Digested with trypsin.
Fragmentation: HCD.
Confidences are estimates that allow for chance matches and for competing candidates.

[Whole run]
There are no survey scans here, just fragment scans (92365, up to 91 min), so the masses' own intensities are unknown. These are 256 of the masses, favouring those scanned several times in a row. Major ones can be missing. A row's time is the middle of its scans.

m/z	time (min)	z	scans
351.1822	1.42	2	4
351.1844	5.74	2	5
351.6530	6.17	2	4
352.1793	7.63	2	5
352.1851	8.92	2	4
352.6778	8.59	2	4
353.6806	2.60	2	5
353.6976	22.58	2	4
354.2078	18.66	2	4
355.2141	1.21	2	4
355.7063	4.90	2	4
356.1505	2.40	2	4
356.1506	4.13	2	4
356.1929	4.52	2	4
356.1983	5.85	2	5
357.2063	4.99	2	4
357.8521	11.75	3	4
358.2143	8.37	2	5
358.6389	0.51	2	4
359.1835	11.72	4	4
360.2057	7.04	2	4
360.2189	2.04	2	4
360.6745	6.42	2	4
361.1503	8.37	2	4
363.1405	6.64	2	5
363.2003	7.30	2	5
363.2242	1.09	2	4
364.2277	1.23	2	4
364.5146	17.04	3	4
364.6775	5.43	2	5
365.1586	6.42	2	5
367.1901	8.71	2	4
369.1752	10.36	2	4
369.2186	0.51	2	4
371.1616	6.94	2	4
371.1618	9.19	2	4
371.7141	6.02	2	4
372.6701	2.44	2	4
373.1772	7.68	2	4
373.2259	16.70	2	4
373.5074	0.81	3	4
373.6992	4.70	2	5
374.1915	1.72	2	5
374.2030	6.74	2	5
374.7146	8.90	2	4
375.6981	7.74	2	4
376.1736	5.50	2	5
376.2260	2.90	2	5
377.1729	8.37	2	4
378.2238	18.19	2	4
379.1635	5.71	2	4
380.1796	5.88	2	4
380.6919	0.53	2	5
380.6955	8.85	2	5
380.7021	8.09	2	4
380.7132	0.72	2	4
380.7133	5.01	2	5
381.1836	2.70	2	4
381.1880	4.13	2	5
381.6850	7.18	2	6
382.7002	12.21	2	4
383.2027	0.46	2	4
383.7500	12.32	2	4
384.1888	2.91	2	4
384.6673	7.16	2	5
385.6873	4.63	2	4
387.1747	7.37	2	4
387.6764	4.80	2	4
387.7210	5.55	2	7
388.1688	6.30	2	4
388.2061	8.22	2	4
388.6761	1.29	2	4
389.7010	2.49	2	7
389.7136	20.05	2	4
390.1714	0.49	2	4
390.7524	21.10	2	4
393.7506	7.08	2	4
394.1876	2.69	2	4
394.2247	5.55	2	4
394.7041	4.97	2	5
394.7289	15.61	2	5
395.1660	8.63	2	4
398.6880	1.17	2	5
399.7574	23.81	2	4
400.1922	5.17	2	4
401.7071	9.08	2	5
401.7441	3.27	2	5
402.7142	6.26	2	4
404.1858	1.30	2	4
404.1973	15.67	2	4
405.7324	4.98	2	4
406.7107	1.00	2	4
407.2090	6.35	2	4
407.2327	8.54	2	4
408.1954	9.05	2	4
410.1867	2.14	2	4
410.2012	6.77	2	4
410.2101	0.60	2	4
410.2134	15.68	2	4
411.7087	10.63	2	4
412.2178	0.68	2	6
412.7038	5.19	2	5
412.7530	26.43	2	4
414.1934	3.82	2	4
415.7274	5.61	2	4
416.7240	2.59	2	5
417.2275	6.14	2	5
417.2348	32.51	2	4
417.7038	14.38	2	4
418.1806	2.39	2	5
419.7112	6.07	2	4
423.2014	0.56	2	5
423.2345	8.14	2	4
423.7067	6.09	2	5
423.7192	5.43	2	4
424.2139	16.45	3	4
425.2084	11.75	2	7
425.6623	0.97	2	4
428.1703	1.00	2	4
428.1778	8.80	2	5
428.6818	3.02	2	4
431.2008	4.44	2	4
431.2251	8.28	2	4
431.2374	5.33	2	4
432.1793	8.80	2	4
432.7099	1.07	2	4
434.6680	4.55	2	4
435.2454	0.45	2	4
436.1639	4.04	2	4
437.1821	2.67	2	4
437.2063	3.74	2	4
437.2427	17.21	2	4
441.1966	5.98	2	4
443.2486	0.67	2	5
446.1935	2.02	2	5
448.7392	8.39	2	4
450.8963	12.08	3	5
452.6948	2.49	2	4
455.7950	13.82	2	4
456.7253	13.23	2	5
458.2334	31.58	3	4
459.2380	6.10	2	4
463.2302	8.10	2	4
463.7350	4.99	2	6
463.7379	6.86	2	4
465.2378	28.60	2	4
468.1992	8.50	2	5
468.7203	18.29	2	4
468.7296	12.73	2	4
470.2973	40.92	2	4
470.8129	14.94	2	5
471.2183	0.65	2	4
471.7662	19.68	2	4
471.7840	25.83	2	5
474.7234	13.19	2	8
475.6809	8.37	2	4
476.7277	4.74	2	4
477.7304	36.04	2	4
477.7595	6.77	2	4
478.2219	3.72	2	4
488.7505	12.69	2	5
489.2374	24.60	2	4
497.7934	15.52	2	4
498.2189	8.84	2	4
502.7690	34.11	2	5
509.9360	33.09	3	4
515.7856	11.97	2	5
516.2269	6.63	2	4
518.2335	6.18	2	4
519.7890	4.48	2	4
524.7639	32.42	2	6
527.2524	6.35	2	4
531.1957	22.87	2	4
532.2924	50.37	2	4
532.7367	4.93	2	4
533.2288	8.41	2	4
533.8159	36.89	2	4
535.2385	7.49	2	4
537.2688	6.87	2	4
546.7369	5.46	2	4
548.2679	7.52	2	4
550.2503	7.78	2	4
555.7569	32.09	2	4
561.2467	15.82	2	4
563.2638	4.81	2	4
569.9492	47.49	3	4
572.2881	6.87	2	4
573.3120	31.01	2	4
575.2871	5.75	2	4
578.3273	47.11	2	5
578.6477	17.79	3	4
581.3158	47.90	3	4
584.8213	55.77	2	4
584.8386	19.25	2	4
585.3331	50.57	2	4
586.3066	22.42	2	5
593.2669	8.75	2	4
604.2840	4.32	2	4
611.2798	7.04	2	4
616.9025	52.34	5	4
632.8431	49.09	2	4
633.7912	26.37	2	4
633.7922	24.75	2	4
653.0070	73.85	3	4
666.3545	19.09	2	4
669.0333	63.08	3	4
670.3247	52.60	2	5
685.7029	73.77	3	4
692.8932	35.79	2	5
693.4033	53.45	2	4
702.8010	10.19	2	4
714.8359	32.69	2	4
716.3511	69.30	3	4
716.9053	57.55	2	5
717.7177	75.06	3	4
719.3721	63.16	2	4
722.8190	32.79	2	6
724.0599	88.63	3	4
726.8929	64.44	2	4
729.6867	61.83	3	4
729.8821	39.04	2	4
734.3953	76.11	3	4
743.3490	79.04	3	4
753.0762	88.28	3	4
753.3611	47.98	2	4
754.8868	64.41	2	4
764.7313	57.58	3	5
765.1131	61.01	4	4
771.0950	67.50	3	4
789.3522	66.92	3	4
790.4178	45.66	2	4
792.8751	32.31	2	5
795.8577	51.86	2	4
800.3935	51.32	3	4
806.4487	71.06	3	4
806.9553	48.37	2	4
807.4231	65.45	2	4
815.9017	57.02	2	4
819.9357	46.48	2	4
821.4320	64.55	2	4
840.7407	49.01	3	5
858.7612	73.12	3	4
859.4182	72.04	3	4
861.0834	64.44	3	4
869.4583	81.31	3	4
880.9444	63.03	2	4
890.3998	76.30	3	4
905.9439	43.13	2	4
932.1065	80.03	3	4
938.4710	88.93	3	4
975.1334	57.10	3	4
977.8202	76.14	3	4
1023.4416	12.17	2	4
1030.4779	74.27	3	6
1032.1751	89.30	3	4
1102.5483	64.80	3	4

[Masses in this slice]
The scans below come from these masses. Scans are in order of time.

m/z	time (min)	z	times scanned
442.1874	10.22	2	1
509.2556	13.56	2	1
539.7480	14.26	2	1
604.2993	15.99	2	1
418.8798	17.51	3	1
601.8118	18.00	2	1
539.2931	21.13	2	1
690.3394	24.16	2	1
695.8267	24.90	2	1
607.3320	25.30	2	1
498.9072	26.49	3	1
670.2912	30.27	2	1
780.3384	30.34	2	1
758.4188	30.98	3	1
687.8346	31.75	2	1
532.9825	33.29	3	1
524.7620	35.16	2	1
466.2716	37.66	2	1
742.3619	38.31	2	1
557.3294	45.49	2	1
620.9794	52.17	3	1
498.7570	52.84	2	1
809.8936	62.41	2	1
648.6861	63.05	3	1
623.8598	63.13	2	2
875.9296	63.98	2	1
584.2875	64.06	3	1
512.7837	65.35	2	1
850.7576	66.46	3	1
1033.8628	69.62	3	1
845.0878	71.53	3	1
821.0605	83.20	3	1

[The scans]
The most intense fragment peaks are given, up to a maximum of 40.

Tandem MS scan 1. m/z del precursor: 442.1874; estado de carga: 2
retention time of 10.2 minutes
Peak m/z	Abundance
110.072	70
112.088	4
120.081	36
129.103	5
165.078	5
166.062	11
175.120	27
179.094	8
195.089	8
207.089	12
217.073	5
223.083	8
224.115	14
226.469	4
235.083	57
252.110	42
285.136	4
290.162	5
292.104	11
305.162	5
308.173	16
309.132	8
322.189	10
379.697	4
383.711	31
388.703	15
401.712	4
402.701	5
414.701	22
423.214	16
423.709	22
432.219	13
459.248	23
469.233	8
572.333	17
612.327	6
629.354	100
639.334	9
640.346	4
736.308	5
Possible peptides:
- FDDTEEK	0.60
Peak annotations: 120.081 (imm. F) | 129.103 (y1-18) | 736.308 (y6)
Probably mixed in: NHGIHFR, 2+, precursor 440.73. Ions: 175.120 (y1) | 252.110 (b2) | 309.132 (b3) | 322.189 (y2) | 459.248 (y3) | 572.333 (y4) | 629.354 (y5)

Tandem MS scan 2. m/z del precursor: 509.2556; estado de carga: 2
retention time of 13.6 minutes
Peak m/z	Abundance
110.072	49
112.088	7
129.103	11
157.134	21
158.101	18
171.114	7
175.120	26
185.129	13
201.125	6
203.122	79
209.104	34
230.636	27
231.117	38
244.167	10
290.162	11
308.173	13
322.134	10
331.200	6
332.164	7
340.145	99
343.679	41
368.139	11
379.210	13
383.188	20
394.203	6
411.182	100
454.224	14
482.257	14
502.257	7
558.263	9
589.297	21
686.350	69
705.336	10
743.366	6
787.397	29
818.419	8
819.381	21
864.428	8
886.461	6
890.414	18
Possible peptides:
- MVTPGSNSPK	0.99
Peak annotations: 129.103 (y1-18) | 203.122 (a2) | 231.117 (b2) | 244.167 (y2) | 331.200 (y3) | 332.164 (b3) | 343.679 (y7^2) | 394.203 (y8^2) | 589.297 (y6) | 686.350 (y7) | 787.397 (y8) | 886.461 (y9)

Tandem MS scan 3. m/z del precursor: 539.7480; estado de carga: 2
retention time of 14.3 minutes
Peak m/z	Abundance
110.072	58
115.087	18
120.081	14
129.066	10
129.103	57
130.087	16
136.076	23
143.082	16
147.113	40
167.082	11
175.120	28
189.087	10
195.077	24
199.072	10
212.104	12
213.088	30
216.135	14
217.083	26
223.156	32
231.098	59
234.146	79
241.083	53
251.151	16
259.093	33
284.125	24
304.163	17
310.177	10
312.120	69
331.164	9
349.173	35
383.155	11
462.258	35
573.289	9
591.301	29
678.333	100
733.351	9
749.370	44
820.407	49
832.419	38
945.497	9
Possible peptides:
- EEAASELDSK	0.99
Peak annotations: 115.087 (internal AA-28) | 129.103 (y1-18) | 130.087 (y1-17) | 143.082 (internal AA) | 147.113 (y1) | 189.087 (internal SE-28) | 199.072 (internal SE-18) | 216.135 (y2-18) | 217.083 (internal SE) | 231.098 (a2) | 234.146 (y2) | 241.083 (b2-18) | 259.093 (b2) | 312.120 (b3-18) | 331.164 (y3-18) | 349.173 (y3) | 383.155 (b4-18) | 462.258 (y4) | 573.289 (y5-18) | 591.301 (y5) | 678.333 (y6) | 749.370 (y7) | 820.407 (y8)

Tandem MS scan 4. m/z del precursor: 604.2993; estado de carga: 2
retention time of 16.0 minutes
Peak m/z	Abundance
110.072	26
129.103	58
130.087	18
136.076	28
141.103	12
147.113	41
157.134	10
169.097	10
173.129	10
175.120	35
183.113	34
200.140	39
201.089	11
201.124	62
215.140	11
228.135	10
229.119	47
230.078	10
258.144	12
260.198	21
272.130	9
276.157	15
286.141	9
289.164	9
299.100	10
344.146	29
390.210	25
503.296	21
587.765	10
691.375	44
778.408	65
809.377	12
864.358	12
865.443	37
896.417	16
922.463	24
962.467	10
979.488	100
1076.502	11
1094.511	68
Possible peptides:
- LDGGSSSTLTNR	0.99
Peak annotations: 175.120 (y1) | 201.124 (a2) | 215.140 (internal TL) | 229.119 (b2) | 230.078 (internal DGG) | 258.144 (a3) | 286.141 (b3) | 289.164 (y2) | 390.210 (y3) | 503.296 (y4) | 691.375 (y6) | 778.408 (y7) | 865.443 (y8) | 922.463 (y9) | 962.467 (y10-17) | 979.488 (y10) | 1076.502 (y11-18) | 1094.511 (y11)

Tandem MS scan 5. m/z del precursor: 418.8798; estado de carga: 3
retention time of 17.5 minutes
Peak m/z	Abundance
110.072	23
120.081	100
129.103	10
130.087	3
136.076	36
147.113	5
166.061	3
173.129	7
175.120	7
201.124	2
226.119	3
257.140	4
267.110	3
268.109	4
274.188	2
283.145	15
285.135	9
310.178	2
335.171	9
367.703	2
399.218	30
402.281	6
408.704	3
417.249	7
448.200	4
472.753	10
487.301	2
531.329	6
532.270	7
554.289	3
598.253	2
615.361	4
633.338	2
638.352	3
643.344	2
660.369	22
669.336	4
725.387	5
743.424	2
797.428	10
Possible peptides: unassigned

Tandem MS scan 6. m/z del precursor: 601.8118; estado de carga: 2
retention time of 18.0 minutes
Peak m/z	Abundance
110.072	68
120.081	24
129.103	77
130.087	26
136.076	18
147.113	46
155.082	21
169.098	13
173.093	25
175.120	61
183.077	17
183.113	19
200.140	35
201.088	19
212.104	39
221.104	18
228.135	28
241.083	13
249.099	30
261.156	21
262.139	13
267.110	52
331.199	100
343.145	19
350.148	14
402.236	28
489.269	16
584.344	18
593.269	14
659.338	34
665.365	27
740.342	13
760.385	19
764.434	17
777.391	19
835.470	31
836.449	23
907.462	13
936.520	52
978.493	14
Possible peptides:
- EHTAVYVVER	0.99
Peak annotations: 110.072 (imm. H) | 136.076 (imm. Y) | 175.120 (y1) | 249.099 (b2-18) | 267.110 (b2) | 350.148 (b3-18) | 665.365 (y5) | 764.434 (y6) | 835.470 (y7) | 936.520 (y8)

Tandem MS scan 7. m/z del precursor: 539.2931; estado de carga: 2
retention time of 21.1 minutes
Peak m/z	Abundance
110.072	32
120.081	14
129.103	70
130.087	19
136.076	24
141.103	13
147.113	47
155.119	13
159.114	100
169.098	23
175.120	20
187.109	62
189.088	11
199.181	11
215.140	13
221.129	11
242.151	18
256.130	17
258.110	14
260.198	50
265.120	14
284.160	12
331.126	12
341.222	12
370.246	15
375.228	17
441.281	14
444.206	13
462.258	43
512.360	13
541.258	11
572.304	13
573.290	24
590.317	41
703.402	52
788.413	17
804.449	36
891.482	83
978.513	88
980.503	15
Possible peptides:
- VSSTLQSDLK	0.99
Peak annotations: 129.103 (y1-18) | 130.087 (y1-17) | 147.113 (y1) | 159.114 (a2) | 169.098 (b2-18) | 187.109 (b2) | 189.088 (internal ST) | 215.140 (internal TL) | 242.151 (internal LQ) | 256.130 (b3-18) | 260.198 (y2) | 331.126 (internal QSD) | 375.228 (y3) | 462.258 (y4) | 572.304 (y5-18) | 573.290 (y5-17) | 590.317 (y5) | 703.402 (y6) | 804.449 (y7) | 891.482 (y8) | 978.513 (y9)

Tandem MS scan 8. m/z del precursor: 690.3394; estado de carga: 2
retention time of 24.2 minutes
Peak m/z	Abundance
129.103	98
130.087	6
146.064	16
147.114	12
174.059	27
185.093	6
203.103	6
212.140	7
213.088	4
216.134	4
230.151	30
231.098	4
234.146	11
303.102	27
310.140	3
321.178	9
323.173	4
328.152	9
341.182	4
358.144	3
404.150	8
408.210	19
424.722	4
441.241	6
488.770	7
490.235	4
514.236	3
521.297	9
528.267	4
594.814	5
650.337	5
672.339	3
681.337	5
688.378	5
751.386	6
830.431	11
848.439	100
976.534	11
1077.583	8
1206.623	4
Possible peptides:
- [Acetyl]-METKPTEISSSK	0.99
Peak annotations: 129.103 (y1-18) | 130.087 (y1-17) | 146.064 (a1) | 147.114 (y1) | 174.059 (b1) | 203.103 (internal ET-28) | 212.140 (internal TK-18) | 213.088 (internal ET-18) | 216.134 (y2-18) | 230.151 (internal TK) | 231.098 (internal ET) | 234.146 (y2) | 303.102 (b2) | 310.140 (internal PTE-18) | 321.178 (y3) | 328.152 (internal PTE) | 404.150 (b3) | 408.210 (y4) | 424.722 (y8^2) | 488.770 (y9^2) | 514.236 (b4-18) | 521.297 (y5) | 528.267 (internal PTEIS) | 594.814 (y11-18^2) | 650.337 (y6) | 681.337 (parent-18^2) | 751.386 (y7) | 830.431 (y8-18) | 848.439 (y8) | 976.534 (y9) | 1077.583 (y10) | 1206.623 (y11)

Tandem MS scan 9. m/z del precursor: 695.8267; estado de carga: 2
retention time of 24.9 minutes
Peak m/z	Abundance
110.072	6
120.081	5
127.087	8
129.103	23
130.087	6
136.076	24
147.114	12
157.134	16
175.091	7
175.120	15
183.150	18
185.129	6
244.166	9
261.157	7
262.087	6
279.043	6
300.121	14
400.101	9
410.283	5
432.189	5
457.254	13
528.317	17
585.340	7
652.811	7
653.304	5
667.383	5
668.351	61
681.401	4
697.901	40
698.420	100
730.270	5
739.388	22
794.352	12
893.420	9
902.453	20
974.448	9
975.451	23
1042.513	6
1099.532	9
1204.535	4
Possible peptides:
- GGIGGM[Oxidation]YAPNPANR	0.90
Peak annotations: 136.076 (imm. Y) | 175.120 (y1) | 262.087 (internal GGM[Oxidation]) | 457.254 (y4) | 668.351 (y6) | 739.388 (y7) | 902.453 (y8) | 1042.513 (y10-64) | 1099.532 (y11-64)

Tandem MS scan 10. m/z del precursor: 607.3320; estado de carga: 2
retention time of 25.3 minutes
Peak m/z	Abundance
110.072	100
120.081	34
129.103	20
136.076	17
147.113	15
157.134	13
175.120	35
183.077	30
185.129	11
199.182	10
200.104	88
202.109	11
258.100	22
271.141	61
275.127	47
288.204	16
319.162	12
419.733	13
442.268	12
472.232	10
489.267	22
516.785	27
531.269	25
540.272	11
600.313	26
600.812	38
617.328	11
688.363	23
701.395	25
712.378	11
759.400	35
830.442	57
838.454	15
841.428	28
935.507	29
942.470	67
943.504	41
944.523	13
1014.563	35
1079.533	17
Possible peptides:
- AQALAAAQGLGDK	0.99
Peak annotations: 129.103 (y1-18) | 147.113 (y1) | 157.134 (internal AL-28) | 183.077 (b2-17) | 185.129 (internal AL) | 200.104 (b2) | 271.141 (b3) | 319.162 (y3) | 489.267 (y5) | 617.328 (y6) | 688.363 (y7) | 759.400 (y8) | 830.442 (y9) | 1014.563 (y11)

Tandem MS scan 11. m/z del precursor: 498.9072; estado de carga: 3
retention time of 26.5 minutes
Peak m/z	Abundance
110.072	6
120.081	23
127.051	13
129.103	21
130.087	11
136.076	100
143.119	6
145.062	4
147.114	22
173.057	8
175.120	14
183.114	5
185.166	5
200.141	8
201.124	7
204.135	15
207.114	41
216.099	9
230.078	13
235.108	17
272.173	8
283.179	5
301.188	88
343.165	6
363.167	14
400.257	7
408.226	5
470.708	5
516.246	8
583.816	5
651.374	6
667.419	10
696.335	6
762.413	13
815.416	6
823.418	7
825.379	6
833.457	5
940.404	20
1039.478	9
Possible peptides:
- IDNLVDDDEYKR	0.90
Peak annotations: 136.076 (imm. Y) | 175.120 (y1) | 201.124 (a2) | 343.165 (b3) | 470.708 (y7^2) | 825.379 (y6) | 940.404 (y7) | 1039.478 (y8)

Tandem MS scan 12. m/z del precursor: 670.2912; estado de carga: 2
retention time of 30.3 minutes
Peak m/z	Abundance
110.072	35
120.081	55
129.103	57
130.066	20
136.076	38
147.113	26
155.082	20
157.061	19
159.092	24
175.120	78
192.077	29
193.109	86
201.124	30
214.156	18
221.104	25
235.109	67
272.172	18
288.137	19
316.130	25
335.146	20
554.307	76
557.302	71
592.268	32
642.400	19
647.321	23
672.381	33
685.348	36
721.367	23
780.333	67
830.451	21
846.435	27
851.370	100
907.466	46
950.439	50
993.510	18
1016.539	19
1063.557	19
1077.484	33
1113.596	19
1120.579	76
Possible peptides:
- DFSDDQQDITR	0.45
Peak annotations: 120.081 (imm. F) | 175.120 (y1) | 235.109 (a2) | 1077.484 (y9)

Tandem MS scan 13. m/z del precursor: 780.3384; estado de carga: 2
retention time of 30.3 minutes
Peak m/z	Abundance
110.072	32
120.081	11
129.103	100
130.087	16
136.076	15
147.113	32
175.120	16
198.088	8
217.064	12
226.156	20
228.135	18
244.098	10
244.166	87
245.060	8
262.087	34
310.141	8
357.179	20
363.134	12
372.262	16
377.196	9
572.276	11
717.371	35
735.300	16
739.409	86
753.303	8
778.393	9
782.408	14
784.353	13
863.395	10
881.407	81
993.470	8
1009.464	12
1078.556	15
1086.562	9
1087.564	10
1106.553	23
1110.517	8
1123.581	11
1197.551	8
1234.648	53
Possible peptides:
- M[Oxidation]NTSTGAPPDYFDK	0.99
Peak annotations: 120.081 (imm. F) | 129.103 (y1-18) | 130.087 (y1-17) | 136.076 (imm. Y) | 147.113 (y1) | 198.088 (b2-64) | 245.060 (b2-17) | 262.087 (b2) | 310.141 (internal PPD) | 363.134 (b3) | 572.276 (y4) | 735.300 (internal PPDYFD) | 784.353 (y6) | 863.395 (y7-18) | 881.407 (y7) | 1009.464 (y9) | 1110.517 (y10) | 1197.551 (y11)

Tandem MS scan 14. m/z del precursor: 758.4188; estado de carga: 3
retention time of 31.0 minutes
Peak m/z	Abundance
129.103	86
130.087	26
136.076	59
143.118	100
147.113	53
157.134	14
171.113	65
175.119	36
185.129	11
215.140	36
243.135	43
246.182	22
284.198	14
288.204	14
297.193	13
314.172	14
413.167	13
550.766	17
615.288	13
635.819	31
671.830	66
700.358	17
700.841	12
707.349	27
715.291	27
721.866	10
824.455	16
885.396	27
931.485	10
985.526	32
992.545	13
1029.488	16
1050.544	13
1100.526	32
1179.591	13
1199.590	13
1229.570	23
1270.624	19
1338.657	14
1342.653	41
Possible peptides:
- KLGLPAEDPAPAKPSTPVVEEK	0.60
Peak annotations: 129.103 (y1-18) | 130.087 (y1-17) | 147.113 (y1) | 824.455 (b8) | 931.485 (y18^2) | 985.526 (y9) | 992.545 (b10)

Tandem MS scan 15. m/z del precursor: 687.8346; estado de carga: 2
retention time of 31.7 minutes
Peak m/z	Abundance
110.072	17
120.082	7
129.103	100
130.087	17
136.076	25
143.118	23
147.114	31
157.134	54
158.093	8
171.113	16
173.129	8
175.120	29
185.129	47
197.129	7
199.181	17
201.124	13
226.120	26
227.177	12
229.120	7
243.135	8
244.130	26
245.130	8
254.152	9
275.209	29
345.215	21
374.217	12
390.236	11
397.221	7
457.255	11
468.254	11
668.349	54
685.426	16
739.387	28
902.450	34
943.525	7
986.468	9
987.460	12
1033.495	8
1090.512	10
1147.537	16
Against scan 9, the neutral mass is about 15.98 Da lighter. Shared peaks include scan 9's y1, y4, y6, y7 and y8.
Possible peptides:
- GGIGGMYAPNPANR	0.99
Peak annotations: 136.076 (imm. Y) | 158.093 (y1-17) | 175.120 (y1) | 457.255 (y4) | 668.349 (y6) | 739.387 (y7) | 902.450 (y8) | 1033.495 (y9) | 1090.512 (y10) | 1147.537 (y11)

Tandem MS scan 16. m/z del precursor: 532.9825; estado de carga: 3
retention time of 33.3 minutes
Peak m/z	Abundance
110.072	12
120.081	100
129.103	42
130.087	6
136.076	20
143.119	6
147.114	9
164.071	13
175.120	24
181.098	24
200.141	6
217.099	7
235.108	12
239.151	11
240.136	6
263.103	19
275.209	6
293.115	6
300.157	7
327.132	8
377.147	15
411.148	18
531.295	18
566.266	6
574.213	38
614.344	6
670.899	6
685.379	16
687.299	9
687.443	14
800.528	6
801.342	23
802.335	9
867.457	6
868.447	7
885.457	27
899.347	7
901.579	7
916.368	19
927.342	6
Possible peptides:
- QKPGGDITLGELLKK	0.90
Peak annotations: 120.081 (b2-18^2) | 129.103 (y1-18) | 130.087 (y1-17) | 147.114 (y1) | 239.151 (b2-18) | 240.136 (b2-17) | 275.209 (y2) | 566.266 (b6-17) | 670.899 (y13^2) | 687.443 (y6) | 800.528 (y7) | 901.579 (y8)

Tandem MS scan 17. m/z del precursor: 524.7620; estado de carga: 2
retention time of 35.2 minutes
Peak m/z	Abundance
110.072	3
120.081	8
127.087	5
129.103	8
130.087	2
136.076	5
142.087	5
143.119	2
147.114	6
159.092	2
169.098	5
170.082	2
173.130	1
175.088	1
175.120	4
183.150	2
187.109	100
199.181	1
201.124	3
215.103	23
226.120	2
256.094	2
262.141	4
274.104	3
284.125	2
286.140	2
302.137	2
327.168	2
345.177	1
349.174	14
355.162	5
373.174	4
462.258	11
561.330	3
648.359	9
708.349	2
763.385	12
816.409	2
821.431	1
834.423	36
Possible peptides:
- DVADSVLSDK	0.99
Peak annotations: 129.103 (y1-18) | 130.087 (y1-17) | 147.114 (y1) | 173.130 (internal LS-28) | 187.109 (a2) | 201.124 (internal LS) | 215.103 (b2) | 256.094 (internal ADS-18) | 262.141 (y2) | 274.104 (internal ADS) | 284.125 (internal DSV-18) | 286.140 (b3) | 302.137 (internal DSV) | 349.174 (y3) | 373.174 (internal VADS) | 462.258 (y4) | 561.330 (y5) | 648.359 (y6) | 763.385 (y7) | 816.409 (y8-18) | 834.423 (y8)

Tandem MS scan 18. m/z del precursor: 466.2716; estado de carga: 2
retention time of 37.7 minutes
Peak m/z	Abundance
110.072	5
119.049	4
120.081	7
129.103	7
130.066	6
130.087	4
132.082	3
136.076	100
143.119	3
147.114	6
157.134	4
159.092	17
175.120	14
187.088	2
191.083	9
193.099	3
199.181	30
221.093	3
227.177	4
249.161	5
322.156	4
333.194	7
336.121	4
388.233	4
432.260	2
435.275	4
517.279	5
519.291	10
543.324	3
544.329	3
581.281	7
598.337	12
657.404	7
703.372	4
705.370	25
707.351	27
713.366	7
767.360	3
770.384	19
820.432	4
Possible peptides:
- LIWSSGIR	0.50
- IIWSIGSR	0.25
Different peptides fit this precursor.
Peak annotations for the leading candidate: 159.092 (imm. W) | 175.120 (y1) | 199.181 (a2) | 227.177 (b2) | 432.260 (y4) | 519.291 (y5) | 705.370 (y6)
Probably mixed in: YGDYFLR, 2+, precursor 467.23. Ions: 221.093 (b2) | 336.121 (b3) | 435.275 (y3) | 598.337 (y4) | 713.366 (y5) | 770.384 (y6)

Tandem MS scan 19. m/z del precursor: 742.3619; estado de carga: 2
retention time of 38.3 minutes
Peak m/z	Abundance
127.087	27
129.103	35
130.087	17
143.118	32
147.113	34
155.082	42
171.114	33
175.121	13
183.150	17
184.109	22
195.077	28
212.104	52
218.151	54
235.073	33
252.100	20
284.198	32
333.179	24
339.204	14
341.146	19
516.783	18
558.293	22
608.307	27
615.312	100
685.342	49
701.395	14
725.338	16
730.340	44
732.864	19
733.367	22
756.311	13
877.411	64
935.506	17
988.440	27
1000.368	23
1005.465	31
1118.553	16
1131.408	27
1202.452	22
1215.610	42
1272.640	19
Possible peptides:
- NPGPLQFDGPGADAK	0.99
Peak annotations: 127.087 (internal PG-28) | 129.103 (y1-18) | 130.087 (y1-17) | 147.113 (y1) | 155.082 (internal PG) | 184.109 (a2) | 195.077 (b2-17) | 212.104 (b2) | 218.151 (y2) | 252.100 (b3-17) | 333.179 (y3) | 339.204 (internal PLQ) | 341.146 (internal PGAD) | 558.293 (y6) | 608.307 (y12^2) | 615.312 (y7) | 685.342 (y14^2) | 730.340 (y8) | 733.367 (parent-18^2) | 877.411 (y9) | 988.440 (y10-17) | 1005.465 (y10) | 1118.553 (y11) | 1215.610 (y12) | 1272.640 (y13)

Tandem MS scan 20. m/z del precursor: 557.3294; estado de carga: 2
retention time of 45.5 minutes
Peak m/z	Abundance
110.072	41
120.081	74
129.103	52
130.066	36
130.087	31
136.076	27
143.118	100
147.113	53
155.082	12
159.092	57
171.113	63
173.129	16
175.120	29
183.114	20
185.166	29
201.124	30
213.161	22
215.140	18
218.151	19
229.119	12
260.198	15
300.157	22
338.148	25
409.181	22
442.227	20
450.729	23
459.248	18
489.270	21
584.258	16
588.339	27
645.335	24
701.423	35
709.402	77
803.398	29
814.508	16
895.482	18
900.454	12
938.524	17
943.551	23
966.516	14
Possible peptides:
- AVEILVNDLK	0.99
Peak annotations: 129.103 (y1-18) | 130.087 (y1-17) | 143.118 (a2) | 147.113 (y1) | 171.113 (b2) | 260.198 (y2) | 300.157 (b3) | 489.270 (y4) | 588.339 (y5) | 701.423 (y6) | 814.508 (y7) | 943.551 (y8)

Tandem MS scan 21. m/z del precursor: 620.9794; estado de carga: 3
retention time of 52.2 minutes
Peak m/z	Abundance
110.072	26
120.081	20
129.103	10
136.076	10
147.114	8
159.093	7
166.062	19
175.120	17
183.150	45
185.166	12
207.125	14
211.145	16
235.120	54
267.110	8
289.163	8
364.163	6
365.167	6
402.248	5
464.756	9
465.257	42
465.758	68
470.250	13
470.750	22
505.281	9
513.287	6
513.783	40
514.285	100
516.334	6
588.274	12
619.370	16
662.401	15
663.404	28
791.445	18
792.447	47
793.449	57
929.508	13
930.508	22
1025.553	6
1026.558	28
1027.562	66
Possible peptides: unidentified

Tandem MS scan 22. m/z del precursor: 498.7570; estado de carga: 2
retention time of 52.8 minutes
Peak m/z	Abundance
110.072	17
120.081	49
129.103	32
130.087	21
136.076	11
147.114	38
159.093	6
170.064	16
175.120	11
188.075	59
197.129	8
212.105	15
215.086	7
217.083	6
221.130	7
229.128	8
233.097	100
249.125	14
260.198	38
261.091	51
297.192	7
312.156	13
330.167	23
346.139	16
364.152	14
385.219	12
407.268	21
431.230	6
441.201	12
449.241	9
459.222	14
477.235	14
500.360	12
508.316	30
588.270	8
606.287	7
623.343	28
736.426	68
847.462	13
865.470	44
Possible peptides:
- MELDTFLK	0.99
Peak annotations: 120.081 (imm. F) | 129.103 (y1-18) | 130.087 (y1-17) | 147.114 (y1) | 217.083 (internal DT) | 221.130 (internal TF-28) | 233.097 (a2) | 249.125 (internal TF) | 260.198 (y2) | 261.091 (b2) | 312.156 (internal LDT-18) | 330.167 (internal LDT) | 346.139 (internal DTF-18) | 364.152 (internal DTF) | 407.268 (y3) | 477.235 (internal LDTF) | 508.316 (y4) | 623.343 (y5) | 736.426 (y6) | 847.462 (y7-18) | 865.470 (y7)

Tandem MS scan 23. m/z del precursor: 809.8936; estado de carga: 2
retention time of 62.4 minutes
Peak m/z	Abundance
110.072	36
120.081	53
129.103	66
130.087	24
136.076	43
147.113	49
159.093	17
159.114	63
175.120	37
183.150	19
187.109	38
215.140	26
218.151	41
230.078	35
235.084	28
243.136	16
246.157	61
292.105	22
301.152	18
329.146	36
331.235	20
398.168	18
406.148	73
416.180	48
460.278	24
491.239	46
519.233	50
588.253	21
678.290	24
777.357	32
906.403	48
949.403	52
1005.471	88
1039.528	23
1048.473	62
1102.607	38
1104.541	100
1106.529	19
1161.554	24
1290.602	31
Possible peptides:
- SVNDVVVEVMEGDAR	0.85
Peak annotations: 159.114 (a2) | 175.120 (y1) | 187.109 (b2) | 246.157 (y2) | 301.152 (b3) | 329.146 (internal VND) | 398.168 (b4-18) | 416.180 (b4) | 678.290 (y6) | 777.357 (y7) | 906.403 (y8) | 1005.471 (y9) | 1104.541 (y10)

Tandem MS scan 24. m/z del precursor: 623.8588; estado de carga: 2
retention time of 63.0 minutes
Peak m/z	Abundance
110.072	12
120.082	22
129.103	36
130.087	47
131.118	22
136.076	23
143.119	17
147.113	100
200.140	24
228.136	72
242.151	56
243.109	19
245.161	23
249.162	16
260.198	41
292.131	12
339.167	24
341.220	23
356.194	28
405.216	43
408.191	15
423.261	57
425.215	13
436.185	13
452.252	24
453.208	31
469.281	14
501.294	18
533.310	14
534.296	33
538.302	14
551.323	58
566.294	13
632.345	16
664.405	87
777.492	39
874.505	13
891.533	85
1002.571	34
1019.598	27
Possible peptides:
- GGLQNLLQYIK	0.99
Peak annotations: 129.103 (y1-18) | 130.087 (y1-17) | 136.076 (imm. Y) | 147.113 (y1) | 200.140 (a3) | 228.136 (b3) | 242.151 (internal LQ) | 243.109 (internal QN) | 260.198 (y2) | 292.131 (internal QY) | 339.167 (b4-17) | 341.220 (internal NLL) | 356.194 (b4) | 405.216 (internal LQY) | 423.261 (y3) | 453.208 (b5-17) | 469.281 (internal LQNL) | 533.310 (y4-18) | 534.296 (y4-17) | 551.323 (y4) | 566.294 (b6-17) | 664.405 (y5) | 777.492 (y6) | 874.505 (y7-17) | 891.533 (y7) | 1002.571 (y8-17) | 1019.598 (y8)

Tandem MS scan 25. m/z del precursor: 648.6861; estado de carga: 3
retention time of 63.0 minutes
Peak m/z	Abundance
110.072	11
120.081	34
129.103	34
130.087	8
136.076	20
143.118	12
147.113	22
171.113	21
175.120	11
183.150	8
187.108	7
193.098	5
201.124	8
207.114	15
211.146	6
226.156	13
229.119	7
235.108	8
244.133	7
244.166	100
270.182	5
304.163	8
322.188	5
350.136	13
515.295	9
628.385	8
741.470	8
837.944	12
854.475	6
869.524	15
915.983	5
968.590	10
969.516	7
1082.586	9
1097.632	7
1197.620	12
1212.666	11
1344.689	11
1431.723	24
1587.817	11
Possible peptides:
- LGVSFDLDEVQLIRDPK	0.99
Peak annotations: 120.081 (imm. F) | 129.103 (y1-18) | 130.087 (y1-17) | 143.118 (a2) | 147.113 (y1) | 171.113 (b2) | 187.108 (internal VS) | 201.124 (internal DL-28) | 207.114 (internal SF-28) | 226.156 (y2-18) | 229.119 (internal DL) | 235.108 (internal SF) | 244.166 (y2) | 270.182 (b3) | 350.136 (internal SFD) | 515.295 (y4) | 628.385 (y5) | 741.470 (y6) | 837.944 (y14^2) | 869.524 (y7) | 915.983 (y16^2) | 968.590 (y8) | 1097.632 (y9) | 1212.666 (y10)

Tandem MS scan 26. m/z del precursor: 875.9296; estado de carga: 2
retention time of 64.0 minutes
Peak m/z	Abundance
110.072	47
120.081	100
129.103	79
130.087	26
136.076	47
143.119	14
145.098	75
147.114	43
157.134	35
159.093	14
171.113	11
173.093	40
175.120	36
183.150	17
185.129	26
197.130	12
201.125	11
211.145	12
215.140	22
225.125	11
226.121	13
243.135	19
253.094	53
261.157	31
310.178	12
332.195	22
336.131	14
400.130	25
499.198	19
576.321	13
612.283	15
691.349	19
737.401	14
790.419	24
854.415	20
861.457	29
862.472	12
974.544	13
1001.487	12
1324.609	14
Possible peptides:
- AIELDDEDISFITNR	0.90
Peak annotations: 120.081 (imm. F) | 157.134 (a2) | 175.120 (y1) | 185.129 (b2) | 737.401 (y6) | 1324.609 (y11)

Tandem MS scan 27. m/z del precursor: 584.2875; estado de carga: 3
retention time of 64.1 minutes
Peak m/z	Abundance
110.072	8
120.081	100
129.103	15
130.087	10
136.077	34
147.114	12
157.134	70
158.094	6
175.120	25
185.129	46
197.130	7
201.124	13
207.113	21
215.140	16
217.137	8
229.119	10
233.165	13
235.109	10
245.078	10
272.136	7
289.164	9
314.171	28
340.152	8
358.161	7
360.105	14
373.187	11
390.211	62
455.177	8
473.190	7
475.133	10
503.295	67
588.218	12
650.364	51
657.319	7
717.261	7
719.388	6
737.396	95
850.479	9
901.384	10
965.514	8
Same neutral mass as scan 26, in a different charge state and at about the same time. Shared peaks include scan 26's b2, y1 and y6.
Possible peptides:
- AIELDDEDISFITNR	0.99
Peak annotations: 120.081 (imm. F) | 157.134 (a2) | 158.094 (y1-17) | 175.120 (y1) | 185.129 (b2) | 197.130 (internal IT-18) | 201.124 (internal IS) | 207.113 (internal SF-28) | 215.140 (internal IT) | 229.119 (internal LD) | 235.109 (internal SF) | 245.078 (internal DE) | 272.136 (y2-17) | 289.164 (y2) | 314.171 (b3) | 340.152 (internal ELD-18) | 358.161 (internal ELD) | 360.105 (internal DDE) | 373.187 (y3-17) | 390.211 (y3) | 473.190 (internal ELDD) | 475.133 (internal DDED) | 503.295 (y4) | 650.364 (y5) | 657.319 (b6) | 719.388 (y6-18) | 737.396 (y6) | 850.479 (y7) | 901.384 (b8) | 965.514 (y8)

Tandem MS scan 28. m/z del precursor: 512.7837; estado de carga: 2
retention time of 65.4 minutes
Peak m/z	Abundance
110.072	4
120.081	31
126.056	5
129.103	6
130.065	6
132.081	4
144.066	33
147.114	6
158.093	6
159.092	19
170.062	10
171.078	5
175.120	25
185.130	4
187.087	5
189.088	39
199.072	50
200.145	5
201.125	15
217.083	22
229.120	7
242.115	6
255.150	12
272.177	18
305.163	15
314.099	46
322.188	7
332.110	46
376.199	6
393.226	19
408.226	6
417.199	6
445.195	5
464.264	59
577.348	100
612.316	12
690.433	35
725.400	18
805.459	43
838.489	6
Possible peptides:
- WLLGFGGFK	0.99
Peak annotations: 120.081 (imm. F) | 129.103 (y1-18) | 147.114 (y1) | 159.092 (imm. W) | 272.177 (a2) | 408.226 (y4) | 612.316 (y6) | 725.400 (y7) | 838.489 (y8)
Probably mixed in: DTDILAAFR, 2+, precursor 511.27. Ions: 175.120 (y1) | 217.083 (b2) | 322.188 (y2) | 332.110 (b3) | 393.226 (y3) | 445.195 (b4) | 464.264 (y4) | 577.348 (y5) | 690.433 (y6) | 805.459 (y7)

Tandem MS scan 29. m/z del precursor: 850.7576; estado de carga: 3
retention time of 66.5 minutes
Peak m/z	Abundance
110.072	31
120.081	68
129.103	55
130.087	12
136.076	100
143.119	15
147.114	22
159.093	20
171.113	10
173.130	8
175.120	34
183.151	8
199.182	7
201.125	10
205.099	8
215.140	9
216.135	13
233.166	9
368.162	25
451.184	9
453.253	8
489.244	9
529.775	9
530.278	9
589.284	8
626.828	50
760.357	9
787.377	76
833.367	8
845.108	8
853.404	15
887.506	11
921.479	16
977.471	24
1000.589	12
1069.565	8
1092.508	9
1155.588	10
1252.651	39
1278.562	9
Possible peptides:
- FGYLLEALDM[Oxidation]GAPPHGGIAYGLDR at M+1	0.90
Peak annotations: 110.072 (imm. H) | 120.081 (imm. F) | 136.076 (imm. Y) | 143.119 (internal GI-28) | 171.113 (internal GI) | 175.120 (y1) | 205.099 (b2) | 368.162 (b3) | 529.775 (y10^2) | 530.278 (y10^2 13C) | 626.828 (y12^2) | 921.479 (y9) | 1155.588 (y11) | 1252.651 (y12)

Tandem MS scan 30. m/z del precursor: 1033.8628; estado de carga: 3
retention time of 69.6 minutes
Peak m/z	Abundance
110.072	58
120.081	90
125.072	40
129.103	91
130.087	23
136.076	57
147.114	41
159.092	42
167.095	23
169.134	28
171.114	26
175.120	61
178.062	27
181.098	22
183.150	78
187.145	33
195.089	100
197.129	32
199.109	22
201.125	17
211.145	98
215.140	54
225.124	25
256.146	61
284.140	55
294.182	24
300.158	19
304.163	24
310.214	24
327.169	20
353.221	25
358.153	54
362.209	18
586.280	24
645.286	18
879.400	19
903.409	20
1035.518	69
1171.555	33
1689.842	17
Possible peptides: unassigned

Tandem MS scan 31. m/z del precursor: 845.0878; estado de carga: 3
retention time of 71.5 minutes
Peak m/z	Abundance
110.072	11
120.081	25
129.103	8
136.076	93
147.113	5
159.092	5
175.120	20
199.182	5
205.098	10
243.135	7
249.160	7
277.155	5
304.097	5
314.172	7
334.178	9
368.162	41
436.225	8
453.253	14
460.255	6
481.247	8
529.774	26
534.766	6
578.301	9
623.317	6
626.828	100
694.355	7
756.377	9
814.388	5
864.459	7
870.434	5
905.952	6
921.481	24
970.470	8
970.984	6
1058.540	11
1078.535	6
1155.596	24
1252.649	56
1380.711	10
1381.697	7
Possible peptides:
- FGYLLEALDMGAPPHGGIAYGLDR	0.99
Peak annotations: 110.072 (imm. H) | 120.081 (imm. F) | 136.076 (imm. Y) | 175.120 (y1) | 205.098 (b2) | 243.135 (internal LE) | 249.160 (internal YL-28) | 277.155 (internal YL) | 304.097 (internal DMG) | 314.172 (internal LEA) | 334.178 (internal GYL) | 368.162 (b3) | 453.253 (a4) | 460.255 (y4) | 481.247 (b4) | 529.774 (y10^2) | 578.301 (y11^2) | 623.317 (y5) | 626.828 (y12^2) | 694.355 (y6) | 756.377 (y15^2) | 864.459 (y8) | 870.434 (y17^2) | 905.952 (y18^2) | 921.481 (y9) | 970.470 (y19^2) | 1058.540 (y10) | 1155.596 (y11) | 1252.649 (y12) | 1380.711 (y14)

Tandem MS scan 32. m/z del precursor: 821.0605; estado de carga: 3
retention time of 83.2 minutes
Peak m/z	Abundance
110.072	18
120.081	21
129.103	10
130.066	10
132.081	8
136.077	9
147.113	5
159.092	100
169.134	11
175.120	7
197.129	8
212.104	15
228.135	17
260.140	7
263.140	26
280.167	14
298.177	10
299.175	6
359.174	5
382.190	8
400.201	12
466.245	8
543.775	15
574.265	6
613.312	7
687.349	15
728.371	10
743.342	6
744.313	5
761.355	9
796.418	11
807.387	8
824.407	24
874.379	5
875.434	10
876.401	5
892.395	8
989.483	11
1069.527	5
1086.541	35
Possible peptides:
- LNATTEMMPVTWPNFTNIHPF	0.99
Peak annotations: 110.072 (imm. H) | 120.081 (imm. F) | 159.092 (imm. W) | 169.134 (internal PV-28) | 197.129 (internal PV) | 212.104 (internal PN) | 228.135 (b2) | 263.140 (y2) | 280.167 (internal PVT-18) | 298.177 (internal PVT) | 299.175 (b3) | 359.174 (internal PNF) | 382.190 (y3-18) | 400.201 (y3) | 466.245 (internal TNIH) | 543.775 (y9^2) | 574.265 (internal PNFTN) | 687.349 (internal PNFTNI) | 728.371 (y6) | 743.342 (b7-18) | 761.355 (b7) | 874.379 (b8-18) | 875.434 (y7) | 892.395 (b8) | 989.483 (y8) | 1069.527 (y9-17) | 1086.541 (y9)

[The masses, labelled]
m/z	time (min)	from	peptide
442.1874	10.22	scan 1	FDDTEEK (uncertain)
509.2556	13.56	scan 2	MVTPGSNSPK
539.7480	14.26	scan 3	EEAASELDSK
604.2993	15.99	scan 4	LDGGSSSTLTNR
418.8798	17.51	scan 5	unassigned
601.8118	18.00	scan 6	EHTAVYVVER
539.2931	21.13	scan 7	VSSTLQSDLK
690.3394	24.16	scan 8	[Acetyl]-METKPTEISSSK
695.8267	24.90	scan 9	GGIGGM[Oxidation]YAPNPANR
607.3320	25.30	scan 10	AQALAAAQGLGDK
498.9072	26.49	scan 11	IDNLVDDDEYKR
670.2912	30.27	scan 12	DFSDDQQDITR (only a guess)
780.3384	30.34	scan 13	M[Oxidation]NTSTGAPPDYFDK
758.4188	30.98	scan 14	KLGLPAEDPAPAKPSTPVVEEK (uncertain)
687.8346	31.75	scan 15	GGIGGMYAPNPANR
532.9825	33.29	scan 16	QKPGGDITLGELLKK
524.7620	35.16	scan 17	DVADSVLSDK
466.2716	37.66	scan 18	LIWSSGIR (uncertain)
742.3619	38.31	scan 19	NPGPLQFDGPGADAK
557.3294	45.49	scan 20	AVEILVNDLK
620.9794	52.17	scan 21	unassigned
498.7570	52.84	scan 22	MELDTFLK
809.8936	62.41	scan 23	SVNDVVVEVMEGDAR
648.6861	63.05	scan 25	LGVSFDLDEVQLIRDPK
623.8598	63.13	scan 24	GGLQNLLQYIK
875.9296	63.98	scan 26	AIELDDEDISFITNR
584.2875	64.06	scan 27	AIELDDEDISFITNR
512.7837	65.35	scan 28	WLLGFGGFK
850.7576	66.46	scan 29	FGYLLEALDM[Oxidation]GAPPHGGIAYGLDR at M+1
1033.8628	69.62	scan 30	unassigned
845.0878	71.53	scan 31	FGYLLEALDMGAPPHGGIAYGLDR
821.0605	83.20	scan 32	LNATTEMMPVTWPNFTNIHPF